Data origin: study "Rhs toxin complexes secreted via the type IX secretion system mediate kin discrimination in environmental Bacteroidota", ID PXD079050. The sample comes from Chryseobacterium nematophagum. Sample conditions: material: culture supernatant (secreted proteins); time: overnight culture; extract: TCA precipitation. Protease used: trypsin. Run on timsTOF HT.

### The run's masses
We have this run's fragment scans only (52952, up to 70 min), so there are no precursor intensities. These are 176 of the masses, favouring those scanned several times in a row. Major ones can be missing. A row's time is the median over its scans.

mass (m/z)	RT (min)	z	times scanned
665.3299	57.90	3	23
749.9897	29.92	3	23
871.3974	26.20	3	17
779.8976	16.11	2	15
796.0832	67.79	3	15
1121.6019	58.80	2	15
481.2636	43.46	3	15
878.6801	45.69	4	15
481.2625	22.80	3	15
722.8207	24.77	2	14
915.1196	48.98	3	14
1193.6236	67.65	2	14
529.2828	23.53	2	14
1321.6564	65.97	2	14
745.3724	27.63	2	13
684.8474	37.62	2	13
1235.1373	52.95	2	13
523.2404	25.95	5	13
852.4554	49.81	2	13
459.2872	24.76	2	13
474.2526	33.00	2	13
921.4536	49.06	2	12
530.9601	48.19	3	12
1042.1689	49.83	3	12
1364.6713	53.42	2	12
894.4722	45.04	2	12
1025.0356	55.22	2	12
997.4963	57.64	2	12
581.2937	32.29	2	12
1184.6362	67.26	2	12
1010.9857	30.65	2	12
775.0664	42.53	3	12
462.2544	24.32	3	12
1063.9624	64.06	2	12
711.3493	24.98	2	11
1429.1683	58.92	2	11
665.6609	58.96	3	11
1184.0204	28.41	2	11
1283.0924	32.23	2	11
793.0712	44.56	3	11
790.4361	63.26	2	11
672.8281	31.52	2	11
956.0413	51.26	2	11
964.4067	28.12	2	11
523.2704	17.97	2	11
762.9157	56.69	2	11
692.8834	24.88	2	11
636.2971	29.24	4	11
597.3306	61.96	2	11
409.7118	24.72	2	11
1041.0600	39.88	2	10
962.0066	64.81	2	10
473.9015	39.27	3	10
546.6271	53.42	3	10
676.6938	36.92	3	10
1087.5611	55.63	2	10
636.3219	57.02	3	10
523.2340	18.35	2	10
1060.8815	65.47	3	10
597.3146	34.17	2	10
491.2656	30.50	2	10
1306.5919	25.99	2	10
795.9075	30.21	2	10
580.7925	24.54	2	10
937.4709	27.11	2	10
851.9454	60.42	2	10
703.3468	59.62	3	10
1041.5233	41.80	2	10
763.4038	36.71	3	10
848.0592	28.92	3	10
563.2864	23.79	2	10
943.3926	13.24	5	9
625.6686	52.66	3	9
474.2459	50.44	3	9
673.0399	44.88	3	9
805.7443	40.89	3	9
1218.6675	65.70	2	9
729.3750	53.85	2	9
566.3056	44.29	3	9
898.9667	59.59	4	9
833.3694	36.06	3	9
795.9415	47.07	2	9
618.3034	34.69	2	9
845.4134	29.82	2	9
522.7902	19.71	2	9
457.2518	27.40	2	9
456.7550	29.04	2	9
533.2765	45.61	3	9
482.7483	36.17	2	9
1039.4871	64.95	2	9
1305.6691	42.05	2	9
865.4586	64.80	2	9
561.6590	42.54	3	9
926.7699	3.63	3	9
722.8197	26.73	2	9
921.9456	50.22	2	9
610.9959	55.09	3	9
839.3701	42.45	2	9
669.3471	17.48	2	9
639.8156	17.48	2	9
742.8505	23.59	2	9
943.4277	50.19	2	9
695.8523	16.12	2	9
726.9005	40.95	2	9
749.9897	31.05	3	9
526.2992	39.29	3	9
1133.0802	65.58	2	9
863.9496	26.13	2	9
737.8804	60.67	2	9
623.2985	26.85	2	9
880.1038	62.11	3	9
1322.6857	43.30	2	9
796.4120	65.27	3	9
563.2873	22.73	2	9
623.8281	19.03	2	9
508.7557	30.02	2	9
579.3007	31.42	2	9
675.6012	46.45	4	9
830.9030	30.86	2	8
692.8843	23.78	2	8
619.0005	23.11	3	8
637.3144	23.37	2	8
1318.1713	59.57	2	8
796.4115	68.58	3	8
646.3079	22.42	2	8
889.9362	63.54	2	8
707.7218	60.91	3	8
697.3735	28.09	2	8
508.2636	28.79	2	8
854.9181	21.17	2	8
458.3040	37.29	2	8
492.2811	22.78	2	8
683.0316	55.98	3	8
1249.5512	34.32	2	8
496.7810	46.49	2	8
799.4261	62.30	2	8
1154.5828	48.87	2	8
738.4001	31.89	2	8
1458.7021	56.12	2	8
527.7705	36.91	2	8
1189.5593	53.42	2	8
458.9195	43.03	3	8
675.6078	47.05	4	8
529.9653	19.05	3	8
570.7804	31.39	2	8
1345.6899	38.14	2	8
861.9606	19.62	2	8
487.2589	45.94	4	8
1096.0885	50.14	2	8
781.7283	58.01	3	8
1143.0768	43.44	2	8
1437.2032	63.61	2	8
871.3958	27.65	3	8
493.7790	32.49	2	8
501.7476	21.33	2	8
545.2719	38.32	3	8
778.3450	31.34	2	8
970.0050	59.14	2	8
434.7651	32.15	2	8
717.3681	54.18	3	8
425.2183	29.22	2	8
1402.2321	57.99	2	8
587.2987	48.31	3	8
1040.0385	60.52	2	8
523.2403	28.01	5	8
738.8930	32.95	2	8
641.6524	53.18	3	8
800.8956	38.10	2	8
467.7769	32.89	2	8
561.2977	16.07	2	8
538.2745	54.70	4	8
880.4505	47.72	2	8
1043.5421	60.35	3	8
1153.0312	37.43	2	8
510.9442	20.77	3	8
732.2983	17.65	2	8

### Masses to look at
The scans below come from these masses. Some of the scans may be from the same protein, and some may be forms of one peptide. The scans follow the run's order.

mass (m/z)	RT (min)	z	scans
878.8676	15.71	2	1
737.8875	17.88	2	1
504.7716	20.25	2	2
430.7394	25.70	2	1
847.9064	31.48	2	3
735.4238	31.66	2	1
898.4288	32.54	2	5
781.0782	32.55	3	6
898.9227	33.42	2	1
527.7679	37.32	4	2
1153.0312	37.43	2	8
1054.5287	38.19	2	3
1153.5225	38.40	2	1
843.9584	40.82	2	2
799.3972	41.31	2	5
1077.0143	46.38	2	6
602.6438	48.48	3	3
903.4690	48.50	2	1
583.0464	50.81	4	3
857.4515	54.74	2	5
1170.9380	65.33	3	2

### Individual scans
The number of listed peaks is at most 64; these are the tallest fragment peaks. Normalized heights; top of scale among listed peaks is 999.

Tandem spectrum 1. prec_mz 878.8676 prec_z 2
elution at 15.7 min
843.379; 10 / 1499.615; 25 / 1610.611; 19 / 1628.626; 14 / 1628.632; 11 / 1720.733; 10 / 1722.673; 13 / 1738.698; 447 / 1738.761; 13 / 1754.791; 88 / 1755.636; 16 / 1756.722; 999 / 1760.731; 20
Best hit: QETDDTSHQEAAC(+57.02)HK (probable, 90%)
Protein: Alpha-1-antiproteinase (SERPINA1, P34955, Bos taurus), a common contaminant
Peak labels: 843.38 [y7] | 1499.62 [y13] | 1610.61 [b14] | 1628.63 [y14] | 1756.72 [prec]

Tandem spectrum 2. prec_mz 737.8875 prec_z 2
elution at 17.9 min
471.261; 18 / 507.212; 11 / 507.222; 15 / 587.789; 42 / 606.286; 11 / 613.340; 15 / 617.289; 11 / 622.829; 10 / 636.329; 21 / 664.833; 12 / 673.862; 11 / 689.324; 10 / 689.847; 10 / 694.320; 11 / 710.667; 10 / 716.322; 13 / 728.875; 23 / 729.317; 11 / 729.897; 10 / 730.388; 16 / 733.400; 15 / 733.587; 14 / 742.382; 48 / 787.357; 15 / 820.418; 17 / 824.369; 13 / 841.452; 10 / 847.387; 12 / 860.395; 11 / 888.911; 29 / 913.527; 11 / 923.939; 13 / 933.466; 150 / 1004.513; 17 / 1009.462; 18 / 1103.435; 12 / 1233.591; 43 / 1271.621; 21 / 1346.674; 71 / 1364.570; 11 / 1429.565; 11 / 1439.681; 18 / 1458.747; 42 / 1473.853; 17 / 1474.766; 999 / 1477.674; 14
Best hit: KINDYVEKGSHGK (secure, 99%)
Protein: Alpha-1-antiproteinase (SERPINA1, P34955, Bos taurus), a common contaminant
Peak labels: 471.26 [b4] | 613.34 [y6] | 617.29 [y11^2] | 636.33 [b11^2] | 664.83 [b12^2] | 728.88 [prec-18^2] | 733.40 [b6] | 742.38 [y7] | 841.45 [y8] | 1004.51 [y9] | 1233.59 [y11] | 1271.62 [b11] | 1346.67 [y12] | 1474.77 [prec]

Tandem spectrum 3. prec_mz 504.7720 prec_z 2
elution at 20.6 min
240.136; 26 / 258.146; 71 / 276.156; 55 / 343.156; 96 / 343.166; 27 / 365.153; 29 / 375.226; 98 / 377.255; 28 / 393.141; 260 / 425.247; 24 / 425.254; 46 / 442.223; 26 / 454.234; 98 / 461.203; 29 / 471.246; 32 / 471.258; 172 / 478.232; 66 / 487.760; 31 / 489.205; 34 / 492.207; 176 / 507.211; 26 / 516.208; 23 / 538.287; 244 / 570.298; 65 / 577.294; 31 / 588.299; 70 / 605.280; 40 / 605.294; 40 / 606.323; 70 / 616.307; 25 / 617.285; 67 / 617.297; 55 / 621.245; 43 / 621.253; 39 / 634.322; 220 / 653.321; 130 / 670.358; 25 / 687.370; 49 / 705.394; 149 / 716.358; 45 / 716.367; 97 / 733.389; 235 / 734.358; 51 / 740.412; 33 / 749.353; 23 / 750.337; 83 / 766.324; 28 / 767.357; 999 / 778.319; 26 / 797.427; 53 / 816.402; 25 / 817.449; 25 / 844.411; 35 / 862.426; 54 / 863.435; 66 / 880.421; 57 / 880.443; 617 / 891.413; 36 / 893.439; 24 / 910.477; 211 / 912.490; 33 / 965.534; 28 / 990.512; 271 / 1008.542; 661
Compared with scan 2, the neutral mass is about 466.23 Da lighter. The peaks in common include scan 2's b4 and b6. Moved by the same mass: scan 2's y7 to 276.16 (y2 here), y8 to 375.23 (y3 here), y9 to 538.29 (y4 here), y11 to 767.36 (y6 here), y12 to 880.44 (y7 here).
Best hit: KINDYVEK (secure, 99%)
Protein: Alpha-1-antiproteinase (SERPINA1, P34955, Bos taurus), a common contaminant
Peak labels: 258.15 [y2-18] | 276.16 [y2] | 375.23 [y3] | 393.14 [int(NDY)] | 454.23 [b4-17] | 471.26 [b4] | 492.21 [int(NDYV)] | 507.21 [int(DYVE)] | 538.29 [y4] | 606.32 [a5] | 616.31 [b5-18] | 617.30 [b5-17] | 634.32 [b5] | 653.32 [y5] | 705.39 [a6] | 716.36 [b6-17] | 733.39 [b6] | 749.35 [y6-18] | 750.34 [y6-17] | 767.36 [y6] | 862.43 [b7] | 880.44 [y7] | 1008.54 [prec]

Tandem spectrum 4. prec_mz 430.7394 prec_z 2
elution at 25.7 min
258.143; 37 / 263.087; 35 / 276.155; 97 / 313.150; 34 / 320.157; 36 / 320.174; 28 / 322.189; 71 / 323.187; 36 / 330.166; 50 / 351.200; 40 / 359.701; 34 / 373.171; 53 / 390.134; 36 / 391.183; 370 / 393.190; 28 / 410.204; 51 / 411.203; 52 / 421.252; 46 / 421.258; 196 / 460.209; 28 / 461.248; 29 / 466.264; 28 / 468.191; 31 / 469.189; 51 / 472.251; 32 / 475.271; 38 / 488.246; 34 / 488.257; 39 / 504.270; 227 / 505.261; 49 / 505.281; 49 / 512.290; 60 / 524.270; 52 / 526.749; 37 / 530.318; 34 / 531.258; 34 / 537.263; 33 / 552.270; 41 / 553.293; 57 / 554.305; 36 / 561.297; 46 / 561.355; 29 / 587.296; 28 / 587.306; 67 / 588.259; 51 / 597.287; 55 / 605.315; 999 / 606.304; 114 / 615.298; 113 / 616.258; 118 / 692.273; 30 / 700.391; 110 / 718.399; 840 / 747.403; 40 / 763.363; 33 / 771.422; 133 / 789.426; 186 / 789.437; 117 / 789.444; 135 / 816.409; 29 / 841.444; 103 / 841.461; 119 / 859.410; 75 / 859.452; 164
Best hit: AALTIDEK (secure, 98%)
Protein: Alpha-1-antiproteinase (SERPINA1, P34955, Bos taurus), a common contaminant
Peak labels: 258.14 [y2-18] | 276.16 [y2] | 330.17 [int(TID)] | 359.70 [y6^2] | 373.17 [y3-18] | 391.18 [y3] | 504.27 [y4] | 587.31 [y5-18] | 605.32 [y5] | 700.39 [y6-18] | 718.40 [y6] | 771.42 [y7-18] | 789.44 [y7]

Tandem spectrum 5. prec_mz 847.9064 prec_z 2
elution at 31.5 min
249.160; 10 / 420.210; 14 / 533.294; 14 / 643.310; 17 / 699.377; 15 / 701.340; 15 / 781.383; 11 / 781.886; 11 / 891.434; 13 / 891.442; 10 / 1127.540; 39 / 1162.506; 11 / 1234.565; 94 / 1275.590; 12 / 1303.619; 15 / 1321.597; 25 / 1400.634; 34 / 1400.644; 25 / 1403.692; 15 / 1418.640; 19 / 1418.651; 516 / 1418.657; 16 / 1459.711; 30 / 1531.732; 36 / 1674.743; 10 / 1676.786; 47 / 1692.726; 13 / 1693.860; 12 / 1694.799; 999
Best hit: YLDQ(+0.98)LEKIEENDGK (uncertain, 55%)
Protein: DNA topoisomerase IB (D1631_08370, A0A3M7TG39), if the peptide is right
Peak labels: 249.16 [a2] | 643.31 [y11-18^2] | 891.44 [b7] | 1303.62 [y11] | 1400.64 [y12-18] | 1418.66 [y12] | 1531.73 [y13]

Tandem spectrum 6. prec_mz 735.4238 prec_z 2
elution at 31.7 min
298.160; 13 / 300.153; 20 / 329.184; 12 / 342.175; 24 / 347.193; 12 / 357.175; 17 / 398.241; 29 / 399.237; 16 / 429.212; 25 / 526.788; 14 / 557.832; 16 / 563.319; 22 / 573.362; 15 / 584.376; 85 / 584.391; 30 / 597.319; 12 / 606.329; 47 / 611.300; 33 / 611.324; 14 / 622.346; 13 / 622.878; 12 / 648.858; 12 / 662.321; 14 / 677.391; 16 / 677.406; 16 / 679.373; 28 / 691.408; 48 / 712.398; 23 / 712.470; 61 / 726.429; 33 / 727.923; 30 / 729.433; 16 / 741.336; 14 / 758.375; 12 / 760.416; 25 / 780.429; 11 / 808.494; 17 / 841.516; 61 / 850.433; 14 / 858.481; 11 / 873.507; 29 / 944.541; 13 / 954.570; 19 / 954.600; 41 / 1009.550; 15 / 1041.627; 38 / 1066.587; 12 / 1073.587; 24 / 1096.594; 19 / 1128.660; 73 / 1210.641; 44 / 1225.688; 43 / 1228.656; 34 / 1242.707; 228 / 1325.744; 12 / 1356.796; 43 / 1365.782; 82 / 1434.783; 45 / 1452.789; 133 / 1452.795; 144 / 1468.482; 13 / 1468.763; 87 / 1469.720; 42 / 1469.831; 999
Best hit: NLNSSLEKPNIIK (secure, 99%)
Protein: DUF3575 domain-containing protein (D1632_17040, A0A3M7L974)
Peak labels: 342.18 [b3] | 429.21 [b4] | 584.38 [y5] | 597.32 [b11-17^2] | 712.47 [y6] | 741.34 [b7-17] | 758.38 [b7] | 841.52 [y7] | 954.60 [y8] | 1041.63 [y9] | 1128.66 [y10] | 1210.64 [b11] | 1225.69 [y11-17] | 1242.71 [y11] | 1469.83 [prec]

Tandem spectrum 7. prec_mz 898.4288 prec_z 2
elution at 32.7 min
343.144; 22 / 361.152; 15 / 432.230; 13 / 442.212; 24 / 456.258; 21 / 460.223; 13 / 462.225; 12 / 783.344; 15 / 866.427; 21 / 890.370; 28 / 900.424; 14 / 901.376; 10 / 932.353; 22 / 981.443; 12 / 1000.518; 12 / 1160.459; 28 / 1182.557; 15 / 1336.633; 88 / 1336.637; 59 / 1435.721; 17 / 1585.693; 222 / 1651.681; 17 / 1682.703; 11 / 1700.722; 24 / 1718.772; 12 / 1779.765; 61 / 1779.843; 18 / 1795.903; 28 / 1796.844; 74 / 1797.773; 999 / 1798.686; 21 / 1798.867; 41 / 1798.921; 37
Best hit: C(+57.02)VTVPGPPENNGC(+57.02)PIGK (uncertain, 60%)
Protein: OmpA family protein (D1632_16260, A0A3M7L582), if the peptide is right
Peak labels: 343.14 [b3-18] | 361.15 [b3] | 432.23 [a4] | 442.21 [b4-18] | 460.22 [b4] | 1182.56 [y11] | 1336.63 [y13]

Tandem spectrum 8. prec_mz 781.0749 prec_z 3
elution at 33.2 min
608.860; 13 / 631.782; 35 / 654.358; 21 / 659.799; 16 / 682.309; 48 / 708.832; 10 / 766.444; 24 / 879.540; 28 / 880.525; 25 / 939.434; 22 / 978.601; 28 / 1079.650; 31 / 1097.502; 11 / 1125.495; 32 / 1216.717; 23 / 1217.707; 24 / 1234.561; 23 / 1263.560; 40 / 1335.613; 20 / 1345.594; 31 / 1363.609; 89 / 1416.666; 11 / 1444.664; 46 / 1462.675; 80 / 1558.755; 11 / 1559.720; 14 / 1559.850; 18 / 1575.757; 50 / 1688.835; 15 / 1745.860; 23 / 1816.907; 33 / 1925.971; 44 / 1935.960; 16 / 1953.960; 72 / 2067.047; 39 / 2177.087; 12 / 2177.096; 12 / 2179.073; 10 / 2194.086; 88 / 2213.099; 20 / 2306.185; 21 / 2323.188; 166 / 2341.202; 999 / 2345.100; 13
Best hit: not identified

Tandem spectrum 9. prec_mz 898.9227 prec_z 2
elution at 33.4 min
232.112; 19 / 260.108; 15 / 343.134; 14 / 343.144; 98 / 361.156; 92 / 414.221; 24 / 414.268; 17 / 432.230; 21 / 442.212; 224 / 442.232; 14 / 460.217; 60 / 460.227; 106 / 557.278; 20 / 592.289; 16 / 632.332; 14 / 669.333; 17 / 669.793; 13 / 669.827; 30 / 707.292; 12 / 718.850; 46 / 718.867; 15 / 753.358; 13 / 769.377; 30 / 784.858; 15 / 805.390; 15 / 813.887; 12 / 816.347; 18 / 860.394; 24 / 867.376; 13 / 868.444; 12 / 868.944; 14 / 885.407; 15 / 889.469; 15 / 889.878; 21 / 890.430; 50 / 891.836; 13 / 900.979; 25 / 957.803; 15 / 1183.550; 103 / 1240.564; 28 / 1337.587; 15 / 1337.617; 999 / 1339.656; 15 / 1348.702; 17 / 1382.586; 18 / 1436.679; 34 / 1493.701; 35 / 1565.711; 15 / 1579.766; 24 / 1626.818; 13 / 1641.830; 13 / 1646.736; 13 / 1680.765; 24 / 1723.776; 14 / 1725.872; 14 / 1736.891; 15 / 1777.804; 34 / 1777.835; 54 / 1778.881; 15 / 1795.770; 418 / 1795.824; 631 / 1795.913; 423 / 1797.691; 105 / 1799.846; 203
Best hit: C(+57.02)VTVPGPPENN(+0.98)GC(+57.02)PIGK (favoured, 70%); or C(+57.02)VTVPGPPEN(+0.98)NGC(+57.02)PIGK (outside chance, 15%)
Protein: OmpA family protein (D1632_16260, A0A3M7L582)
Peak labels for the leading candidate: 232.11 [a2] | 260.11 [b2] | 343.14 [b3-18] | 361.16 [b3] | 414.27 [y4] | 432.23 [a4] | 442.21 [b4-18] | 460.23 [b4] | 557.28 [b5] | 718.85 [y14^2] | 769.38 [y15^2] | 860.39 [y8] | 1183.55 [y11] | 1240.56 [y12] | 1337.62 [y13] | 1436.68 [y14]

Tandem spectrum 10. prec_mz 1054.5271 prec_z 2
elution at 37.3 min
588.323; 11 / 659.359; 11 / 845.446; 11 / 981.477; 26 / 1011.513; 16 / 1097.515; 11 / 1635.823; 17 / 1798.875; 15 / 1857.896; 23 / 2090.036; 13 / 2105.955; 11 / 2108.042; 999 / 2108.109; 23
Best hit: HLSHLAWHDPLQEAYYK (probable, 90%)
Protein: OmpA family protein (D1632_16260, A0A3M7L582)
Peak labels: 588.32 [b5] | 659.36 [b6] | 845.45 [b7] | 981.48 [b16^2] | 1011.51 [y8] | 1097.52 [b9] | 1635.82 [b14] | 1798.88 [b15] | 1857.90 [y15] | 2108.04 [prec]

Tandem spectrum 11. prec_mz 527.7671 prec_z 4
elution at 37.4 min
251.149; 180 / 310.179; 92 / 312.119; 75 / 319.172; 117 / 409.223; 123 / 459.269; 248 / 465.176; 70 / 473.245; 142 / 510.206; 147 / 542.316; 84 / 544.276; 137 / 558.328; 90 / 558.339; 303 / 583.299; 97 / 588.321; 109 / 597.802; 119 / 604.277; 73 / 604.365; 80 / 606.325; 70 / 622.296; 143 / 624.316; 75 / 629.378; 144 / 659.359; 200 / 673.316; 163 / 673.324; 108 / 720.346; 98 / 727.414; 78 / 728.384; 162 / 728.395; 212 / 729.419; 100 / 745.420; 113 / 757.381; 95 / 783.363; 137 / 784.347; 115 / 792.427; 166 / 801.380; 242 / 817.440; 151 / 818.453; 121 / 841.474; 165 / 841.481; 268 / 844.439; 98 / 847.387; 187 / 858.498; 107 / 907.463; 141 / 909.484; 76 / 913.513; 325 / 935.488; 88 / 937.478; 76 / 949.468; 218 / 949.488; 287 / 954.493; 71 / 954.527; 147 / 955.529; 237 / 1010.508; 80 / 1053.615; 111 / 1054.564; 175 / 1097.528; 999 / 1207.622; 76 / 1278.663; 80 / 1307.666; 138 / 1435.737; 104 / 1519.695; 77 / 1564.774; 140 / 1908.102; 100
Same neutral mass as scan 10, at another charge and at about the same time. The peaks in common include scan 10's b5, b6 and b9.
Best hit: HLSHLAWHDPLQEAYYK (secure, 99%)
Protein: OmpA family protein (D1632_16260, A0A3M7L582)
Peak labels: 251.15 [b2] | 310.18 [y2] | 409.22 [int(SHLA)] | 473.25 [y3] | 544.28 [y4] | 588.32 [b5] | 597.80 [b10^2] | 659.36 [b6] | 673.32 [y5] | 783.36 [y6-18] | 784.35 [y6-17] | 801.38 [y6] | 1097.53 [b9] | 1307.67 [b11] | 1435.74 [b12] | 1564.77 [b13]
Apparently also in the isolation window: FDYAVGGLGR/2 at m/z 527.77, with 459.27 [y5] | 558.34 [y6] | 629.38 [y7] | 907.46 [y9]

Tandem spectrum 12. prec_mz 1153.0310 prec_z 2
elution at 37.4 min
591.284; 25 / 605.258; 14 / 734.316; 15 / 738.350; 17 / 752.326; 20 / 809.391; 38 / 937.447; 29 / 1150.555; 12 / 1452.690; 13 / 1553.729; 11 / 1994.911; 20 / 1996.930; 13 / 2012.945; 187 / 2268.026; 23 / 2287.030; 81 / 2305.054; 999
Best hit: EYPNTFTSGSANVQAFNNSTR (probable, 90%)
Protein: OmpA family protein (D1632_16260, A0A3M7L582)
Peak labels: 591.28 [y5] | 605.26 [b5] | 734.32 [b6-18] | 738.35 [y6] | 752.33 [b6] | 809.39 [y7] | 937.45 [y8] | 1150.56 [y10] | 1452.69 [y14] | 1553.73 [y15] | 1994.91 [y19-18] | 2012.95 [y19] | 2305.05 [prec]

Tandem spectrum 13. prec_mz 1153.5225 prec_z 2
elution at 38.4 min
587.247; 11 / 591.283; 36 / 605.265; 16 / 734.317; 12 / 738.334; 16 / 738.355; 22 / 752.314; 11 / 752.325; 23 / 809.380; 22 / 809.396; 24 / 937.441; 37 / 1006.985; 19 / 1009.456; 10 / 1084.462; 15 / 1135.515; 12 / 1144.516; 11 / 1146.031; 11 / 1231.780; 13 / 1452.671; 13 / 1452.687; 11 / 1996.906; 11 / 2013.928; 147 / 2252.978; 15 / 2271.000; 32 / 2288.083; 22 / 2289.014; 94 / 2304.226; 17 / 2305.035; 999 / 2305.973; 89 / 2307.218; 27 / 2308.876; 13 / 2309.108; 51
Best hit: EYPNTFTSGSAN(+0.98)VQAFNNSTR (uncertain, 50%); or EYPNTFTSGSANVQAFNNSTR picked at isotope +1 (outside chance, 25%); or EYPNTFTSGSANVQ(+0.98)AFNNSTR (outside chance, 10%)
Protein: OmpA family protein (D1632_16260, A0A3M7L582), if the peptide is right
Peak labels for the leading candidate: 587.25 [b5-18] | 591.28 [y5] | 605.27 [b5] | 734.32 [b6-18] | 738.36 [y6] | 752.33 [b6] | 809.40 [y7] | 937.44 [y8] | 1084.46 [b10] | 1144.52 [prec-18^2] | 1996.91 [y19-17] | 2013.93 [y19]

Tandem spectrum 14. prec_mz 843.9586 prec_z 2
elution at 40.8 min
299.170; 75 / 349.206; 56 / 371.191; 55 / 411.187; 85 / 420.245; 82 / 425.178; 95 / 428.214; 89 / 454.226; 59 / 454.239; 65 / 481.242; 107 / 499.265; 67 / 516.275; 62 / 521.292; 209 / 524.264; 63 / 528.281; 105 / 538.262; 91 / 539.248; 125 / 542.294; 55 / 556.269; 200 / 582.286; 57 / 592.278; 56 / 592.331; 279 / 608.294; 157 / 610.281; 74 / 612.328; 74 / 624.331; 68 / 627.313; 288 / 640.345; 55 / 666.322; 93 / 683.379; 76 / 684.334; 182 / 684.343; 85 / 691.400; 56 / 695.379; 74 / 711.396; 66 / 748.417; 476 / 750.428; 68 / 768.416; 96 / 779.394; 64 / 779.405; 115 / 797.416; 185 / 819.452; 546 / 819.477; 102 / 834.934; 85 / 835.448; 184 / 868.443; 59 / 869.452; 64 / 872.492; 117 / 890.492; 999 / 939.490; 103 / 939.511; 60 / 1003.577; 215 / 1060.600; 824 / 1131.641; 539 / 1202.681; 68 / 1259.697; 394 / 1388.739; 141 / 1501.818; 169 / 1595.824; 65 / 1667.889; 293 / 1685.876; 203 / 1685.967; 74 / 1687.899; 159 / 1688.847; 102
Best hit: GQLEGAAGIAAGVATATTK (secure, 99%)
Protein: OmpA family protein (D1632_16260, A0A3M7L582)
Peak labels: 299.17 [b3] | 349.21 [y3] | 371.19 [int(QLE)] | 411.19 [b4-17] | 420.25 [y4] | 428.21 [b4] | 521.29 [y5] | 528.28 [a6] | 538.26 [b6-18] | 539.25 [b6-17] | 556.27 [b6] | 592.33 [y6] | 610.28 [b7-17] | 627.31 [b7] | 666.32 [b8-18] | 684.33 [b8] | 691.40 [y7] | 748.42 [y8] | 779.41 [b9-18] | 797.42 [b9] | 819.45 [y9] | 834.93 [prec-18^2] | 835.45 [prec-17^2] | 868.44 [b10] | 869.45 [b10 13C] | 872.49 [y10-18] | 890.49 [y10] | 939.49 [b11] | 1003.58 [y11] | 1060.60 [y12] | 1131.64 [y13] | 1202.68 [y14] | 1259.70 [y15] | 1388.74 [y16] | 1501.82 [y17]

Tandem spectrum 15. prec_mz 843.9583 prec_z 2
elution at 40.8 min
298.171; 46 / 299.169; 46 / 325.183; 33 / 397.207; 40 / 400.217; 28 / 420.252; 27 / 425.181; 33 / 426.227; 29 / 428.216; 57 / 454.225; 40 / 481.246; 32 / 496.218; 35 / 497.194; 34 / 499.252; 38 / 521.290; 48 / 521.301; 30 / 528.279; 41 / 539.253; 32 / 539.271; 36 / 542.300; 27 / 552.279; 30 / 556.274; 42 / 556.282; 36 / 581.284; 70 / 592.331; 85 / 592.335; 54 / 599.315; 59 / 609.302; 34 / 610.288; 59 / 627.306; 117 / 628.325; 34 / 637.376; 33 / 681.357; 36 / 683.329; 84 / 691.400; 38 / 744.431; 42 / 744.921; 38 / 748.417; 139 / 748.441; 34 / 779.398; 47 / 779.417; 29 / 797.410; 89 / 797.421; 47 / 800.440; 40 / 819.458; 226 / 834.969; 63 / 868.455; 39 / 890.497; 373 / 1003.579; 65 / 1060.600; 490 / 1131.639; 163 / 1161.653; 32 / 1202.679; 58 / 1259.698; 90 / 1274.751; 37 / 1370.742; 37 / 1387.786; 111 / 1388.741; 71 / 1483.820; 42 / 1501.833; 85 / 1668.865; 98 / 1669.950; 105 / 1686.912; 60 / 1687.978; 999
The same precursor as scan 14 and at about the same time. Recurring here: scan 14's y10, y11, y12, y13, y14, y15, y16 and y17.
Best hit: GQLEGAAGIAAGVATATTK (secure, 99%)
Protein: OmpA family protein (D1632_16260, A0A3M7L582)
Peak labels: 299.17 [b3] | 400.22 [a4] | 428.22 [b4] | 521.29 [y5] | 528.28 [a6] | 539.25 [b6-17] | 556.27 [b6] | 592.33 [y6] | 599.32 [a7] | 609.30 [b7-18] | 610.29 [b7-17] | 627.31 [b7] | 691.40 [y7] | 748.42 [y8] | 779.40 [b9-18] | 797.41 [b9] | 819.46 [y9] | 868.46 [b10] | 890.50 [y10] | 1003.58 [y11] | 1060.60 [y12] | 1131.64 [y13] | 1202.68 [y14] | 1259.70 [y15] | 1370.74 [y16-18] | 1388.74 [y16] | 1483.82 [y17-18] | 1501.83 [y17] | 1686.91 [prec]

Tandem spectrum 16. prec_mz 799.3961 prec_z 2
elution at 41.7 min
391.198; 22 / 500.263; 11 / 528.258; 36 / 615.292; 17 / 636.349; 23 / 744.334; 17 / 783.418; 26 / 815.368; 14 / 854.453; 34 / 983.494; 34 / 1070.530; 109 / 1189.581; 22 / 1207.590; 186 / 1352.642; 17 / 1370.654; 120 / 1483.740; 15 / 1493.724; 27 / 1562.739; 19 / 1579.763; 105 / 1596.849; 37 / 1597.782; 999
Best hit: NLYHSEAFSINFR (secure, 99%)
Protein: Alpha-1-antiproteinase (SERPINA1, P34955, Bos taurus), a common contaminant
Peak labels: 391.20 [b3] | 500.26 [a4] | 528.26 [b4] | 615.29 [b5] | 636.35 [y5] | 744.33 [b6] | 783.42 [y6] | 815.37 [b7] | 854.45 [y7] | 983.49 [y8] | 1070.53 [y9] | 1189.58 [y10-18] | 1207.59 [y10] | 1352.64 [y11-18] | 1370.65 [y11] | 1483.74 [y12] | 1597.78 [prec]

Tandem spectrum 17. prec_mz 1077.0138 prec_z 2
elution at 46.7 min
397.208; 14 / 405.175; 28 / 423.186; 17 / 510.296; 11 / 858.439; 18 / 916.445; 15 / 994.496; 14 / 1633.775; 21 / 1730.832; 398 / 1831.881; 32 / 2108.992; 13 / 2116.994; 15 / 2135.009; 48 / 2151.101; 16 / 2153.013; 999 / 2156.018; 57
Best hit: unknown

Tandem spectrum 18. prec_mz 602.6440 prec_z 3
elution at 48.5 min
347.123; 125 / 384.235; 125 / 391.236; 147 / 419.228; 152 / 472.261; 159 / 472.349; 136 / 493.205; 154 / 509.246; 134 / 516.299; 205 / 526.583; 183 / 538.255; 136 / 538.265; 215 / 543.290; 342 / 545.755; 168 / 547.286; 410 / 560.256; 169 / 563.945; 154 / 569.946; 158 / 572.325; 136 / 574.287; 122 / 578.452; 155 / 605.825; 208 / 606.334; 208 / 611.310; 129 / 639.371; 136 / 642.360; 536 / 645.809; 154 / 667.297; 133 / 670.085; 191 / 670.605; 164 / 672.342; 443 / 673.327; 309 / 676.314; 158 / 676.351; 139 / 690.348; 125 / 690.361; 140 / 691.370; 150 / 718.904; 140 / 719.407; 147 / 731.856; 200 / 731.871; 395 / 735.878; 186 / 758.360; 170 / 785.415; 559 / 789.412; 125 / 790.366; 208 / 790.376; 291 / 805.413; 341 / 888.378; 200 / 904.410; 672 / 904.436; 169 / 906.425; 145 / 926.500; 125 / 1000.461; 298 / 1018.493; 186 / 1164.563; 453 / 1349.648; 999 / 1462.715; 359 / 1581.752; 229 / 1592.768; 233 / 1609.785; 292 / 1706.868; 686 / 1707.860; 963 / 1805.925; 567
Best hit: VPFINAFLNNEDEKR (secure, 99%)
Protein: DUF3575 domain-containing protein (D1632_17040, A0A3M7L974)
Peak labels: 509.25 [y8^2] | 543.29 [int(PFINA)] | 547.29 [y4] | 642.36 [b6] | 676.31 [y5] | 690.36 [int(PFINAF)] | 731.87 [y12^2] | 790.37 [y6] | 805.41 [y13^2] | 904.41 [y7] | 1000.46 [y8-17] | 1164.56 [y9] | 1349.65 [y11] | 1462.72 [y12] | 1592.77 [y13-17] | 1609.79 [y13] | 1706.87 [y14] | 1707.86 [y14 13C] | 1805.93 [prec]

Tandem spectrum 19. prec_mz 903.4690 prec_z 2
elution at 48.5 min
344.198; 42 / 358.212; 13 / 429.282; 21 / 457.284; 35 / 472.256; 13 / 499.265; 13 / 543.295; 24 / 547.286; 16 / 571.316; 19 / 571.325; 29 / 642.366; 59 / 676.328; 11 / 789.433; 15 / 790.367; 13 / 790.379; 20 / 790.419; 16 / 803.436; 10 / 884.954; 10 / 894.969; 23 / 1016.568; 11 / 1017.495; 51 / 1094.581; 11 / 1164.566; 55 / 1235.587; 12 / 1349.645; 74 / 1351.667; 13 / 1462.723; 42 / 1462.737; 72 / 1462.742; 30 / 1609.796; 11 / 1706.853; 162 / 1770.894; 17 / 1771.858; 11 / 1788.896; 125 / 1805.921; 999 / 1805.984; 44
The same neutral mass as scan 18, at another charge and at about the same time. Recurring here: scan 18's y4, y5, y6, y9, y11, y12, y13 and y14.
Best hit: VPFINAFLNNEDEKR (secure, 99%)
Protein: DUF3575 domain-containing protein (D1632_17040, A0A3M7L974)
Peak labels: 344.20 [b3] | 358.21 [int(PFI)] | 457.28 [b4] | 472.26 [int(PFIN)] | 543.30 [int(PFINA)] | 547.29 [y4] | 571.33 [b5] | 642.37 [b6] | 676.33 [y5] | 789.43 [b7] | 790.37 [y6] | 1016.57 [b9] | 1017.50 [y8] | 1164.57 [y9] | 1235.59 [y10] | 1349.65 [y11] | 1462.72 [y12] | 1609.80 [y13] | 1706.85 [y14] | 1805.92 [prec]

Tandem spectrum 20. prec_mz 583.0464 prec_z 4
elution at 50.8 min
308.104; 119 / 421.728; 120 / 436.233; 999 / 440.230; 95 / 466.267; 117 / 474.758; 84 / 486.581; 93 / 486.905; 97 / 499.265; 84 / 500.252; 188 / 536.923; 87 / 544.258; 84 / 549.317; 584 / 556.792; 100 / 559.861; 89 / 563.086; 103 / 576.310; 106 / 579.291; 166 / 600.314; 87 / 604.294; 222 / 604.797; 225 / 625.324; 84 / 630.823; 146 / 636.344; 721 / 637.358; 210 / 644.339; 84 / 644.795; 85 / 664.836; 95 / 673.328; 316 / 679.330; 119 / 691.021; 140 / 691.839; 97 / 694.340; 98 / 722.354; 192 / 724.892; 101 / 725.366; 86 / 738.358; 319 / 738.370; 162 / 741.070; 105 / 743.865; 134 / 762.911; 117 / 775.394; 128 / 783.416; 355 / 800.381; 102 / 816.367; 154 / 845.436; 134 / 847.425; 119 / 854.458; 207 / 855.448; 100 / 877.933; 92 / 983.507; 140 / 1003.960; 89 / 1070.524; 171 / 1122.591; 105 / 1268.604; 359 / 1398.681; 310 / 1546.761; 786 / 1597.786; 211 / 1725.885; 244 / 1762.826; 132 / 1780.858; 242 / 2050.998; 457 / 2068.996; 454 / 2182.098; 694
Against scan 16, this peptide measures about 731.38 Da heavier. The peaks in common include scan 16's y5, y6, y7, y8 and y9. Shifted by that mass: scan 16's b3 to 1122.59 (b9 here), b7 to 1546.76 (b13 here).
Best hit: FLEDVKNLYHSEAFSINFR (secure, 99%)
Protein: Alpha-1-antiproteinase (SERPINA1, P34955, Bos taurus), a common contaminant
Peak labels: 436.23 [y3] | 549.32 [y4] | 604.29 [b5] | 636.34 [y5] | 664.84 [b11-18^2] | 738.36 [b12^2] | 783.42 [y6] | 847.43 [b14^2] | 854.46 [y7] | 983.51 [y8] | 1070.52 [y9] | 1122.59 [b9] | 1546.76 [b13] | 1597.79 [y13] | 1725.89 [y14] | 1762.83 [b15-18] | 1780.86 [b15] | 2051.00 [y17-18] | 2069.00 [y17] | 2182.10 [y18]

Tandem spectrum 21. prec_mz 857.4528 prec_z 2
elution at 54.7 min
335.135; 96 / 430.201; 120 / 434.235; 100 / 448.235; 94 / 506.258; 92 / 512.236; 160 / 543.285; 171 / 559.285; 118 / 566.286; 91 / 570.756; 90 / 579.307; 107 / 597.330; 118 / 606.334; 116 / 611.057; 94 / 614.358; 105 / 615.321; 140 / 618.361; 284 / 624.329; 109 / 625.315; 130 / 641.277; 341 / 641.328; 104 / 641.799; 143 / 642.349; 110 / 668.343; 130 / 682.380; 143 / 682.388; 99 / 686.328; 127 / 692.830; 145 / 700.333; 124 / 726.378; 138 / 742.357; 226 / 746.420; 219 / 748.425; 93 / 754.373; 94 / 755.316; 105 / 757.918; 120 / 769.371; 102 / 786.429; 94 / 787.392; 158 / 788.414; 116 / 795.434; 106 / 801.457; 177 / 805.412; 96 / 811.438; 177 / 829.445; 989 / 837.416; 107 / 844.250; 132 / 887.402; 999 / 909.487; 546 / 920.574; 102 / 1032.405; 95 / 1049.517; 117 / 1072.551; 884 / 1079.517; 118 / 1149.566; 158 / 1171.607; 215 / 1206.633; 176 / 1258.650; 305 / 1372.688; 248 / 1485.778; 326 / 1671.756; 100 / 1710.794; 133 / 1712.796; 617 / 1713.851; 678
Best hit: LDINSVYYQMGIGLK (secure, 99%)
Protein: OmpA family protein (D1632_16260, A0A3M7L582)
Peak labels: 543.29 [b5] | 618.36 [y6] | 624.33 [b6-18] | 625.32 [b6-17] | 642.35 [b6] | 746.42 [y7] | 787.39 [b7-18] | 805.41 [b7] | 909.49 [y8] | 1072.55 [y9] | 1079.52 [b9-17] | 1171.61 [y10] | 1258.65 [y11] | 1372.69 [y12] | 1485.78 [y13]

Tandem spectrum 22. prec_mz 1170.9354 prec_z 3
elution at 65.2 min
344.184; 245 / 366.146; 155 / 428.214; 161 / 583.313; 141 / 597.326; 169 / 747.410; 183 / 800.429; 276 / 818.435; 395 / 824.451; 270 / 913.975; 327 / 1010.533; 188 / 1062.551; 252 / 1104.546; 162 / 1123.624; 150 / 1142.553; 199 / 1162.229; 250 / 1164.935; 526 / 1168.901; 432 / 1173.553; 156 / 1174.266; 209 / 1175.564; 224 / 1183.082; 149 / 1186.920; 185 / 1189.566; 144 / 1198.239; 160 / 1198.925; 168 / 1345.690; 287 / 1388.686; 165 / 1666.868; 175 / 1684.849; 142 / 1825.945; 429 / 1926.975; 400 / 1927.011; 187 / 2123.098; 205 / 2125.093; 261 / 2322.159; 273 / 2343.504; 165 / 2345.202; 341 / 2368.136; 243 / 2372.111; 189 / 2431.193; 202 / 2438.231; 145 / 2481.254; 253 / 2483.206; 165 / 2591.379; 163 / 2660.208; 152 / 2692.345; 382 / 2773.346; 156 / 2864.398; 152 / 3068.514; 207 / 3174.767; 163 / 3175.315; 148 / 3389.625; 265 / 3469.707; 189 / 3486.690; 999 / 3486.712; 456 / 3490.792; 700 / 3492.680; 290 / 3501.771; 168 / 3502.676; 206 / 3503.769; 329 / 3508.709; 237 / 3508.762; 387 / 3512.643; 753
Best hit: unidentified
A peptide near this m/z would explain some peaks: NITLGFTAPTEAGNPVTPTTSNTTLWLNYSSIK/3 at m/z 1170.60, with 597.33 [y5] | 818.44 [b8] | 824.45 [y7] | 1010.53 [y8] | 1684.85 [b17] | 1825.95 [y16] | 1926.98 [y17] | 2123.10 [y19] | 2692.35 [y25] | 3068.51 [y29]

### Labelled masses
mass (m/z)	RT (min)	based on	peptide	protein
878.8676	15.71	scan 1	QETDDTSHQEAAC(+57.02)HK	SERPINA1 of Bos taurus, a contaminant
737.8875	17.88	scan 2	KINDYVEKGSHGK	SERPINA1 of Bos taurus, a contaminant
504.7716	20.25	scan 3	KINDYVEK	SERPINA1 of Bos taurus, a contaminant
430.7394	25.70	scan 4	AALTIDEK	SERPINA1 of Bos taurus, a contaminant
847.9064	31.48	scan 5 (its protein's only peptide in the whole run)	YLDQ(+0.98)LEKIEENDGK (uncertain)	DNA topoisomerase IB (A0A3M7TG39), if the peptide is right (rests on one peptide)
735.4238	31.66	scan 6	NLNSSLEKPNIIK	DUF3575 domain-containing protein (A0A3M7L974)
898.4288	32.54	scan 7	C(+57.02)VTVPGPPENNGC(+57.02)PIGK (uncertain)	OmpA family protein (A0A3M7L582), if the peptide is right
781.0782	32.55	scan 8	unassigned	-
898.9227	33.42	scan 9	C(+57.02)VTVPGPPENN(+0.98)GC(+57.02)PIGK (site uncertain)	OmpA family protein (A0A3M7L582)
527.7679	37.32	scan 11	HLSHLAWHDPLQEAYYK	OmpA family protein (A0A3M7L582)
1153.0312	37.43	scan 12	EYPNTFTSGSANVQAFNNSTR	OmpA family protein (A0A3M7L582)
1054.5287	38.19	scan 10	HLSHLAWHDPLQEAYYK	OmpA family protein (A0A3M7L582)
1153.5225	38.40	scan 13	EYPNTFTSGSAN(+0.98)VQAFNNSTR (only a guess)	OmpA family protein (A0A3M7L582), if the peptide is right
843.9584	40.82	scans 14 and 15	GQLEGAAGIAAGVATATTK	OmpA family protein (A0A3M7L582)
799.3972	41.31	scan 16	NLYHSEAFSINFR	SERPINA1 of Bos taurus, a contaminant
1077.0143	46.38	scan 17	unassigned	-
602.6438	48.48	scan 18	VPFINAFLNNEDEKR	DUF3575 domain-containing protein (A0A3M7L974)
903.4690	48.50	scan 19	VPFINAFLNNEDEKR	DUF3575 domain-containing protein (A0A3M7L974)
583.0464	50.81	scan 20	FLEDVKNLYHSEAFSINFR	SERPINA1 of Bos taurus, a contaminant
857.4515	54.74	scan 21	LDINSVYYQMGIGLK	OmpA family protein (A0A3M7L582)
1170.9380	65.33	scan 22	unassigned	-

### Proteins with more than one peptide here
- Scans 1, 2, 3, 4, 16 and 20: 6 peptides of Alpha-1-antiproteinase (SERPINA1, P34955, Bos taurus), a common contaminant. These scans cover residues 33-47, 152-170, 178-190 and 358-365 of its 416 residues.
- Scans 6, 18 and 19: 2 peptides of DUF3575 domain-containing protein (D1632_17040, A0A3M7L974). These scans cover residues 22-34 and 71-85 of its 252 residues.
- Scans 9, 10, 11, 12, 14, 15 and 21: 5 peptides of OmpA family protein (D1632_16260, A0A3M7L582). These scans cover residues 28-48, 110-128, 195-209, 277-293 and 354-370 of its 370 residues. Scans 7 and 13 may belong here too.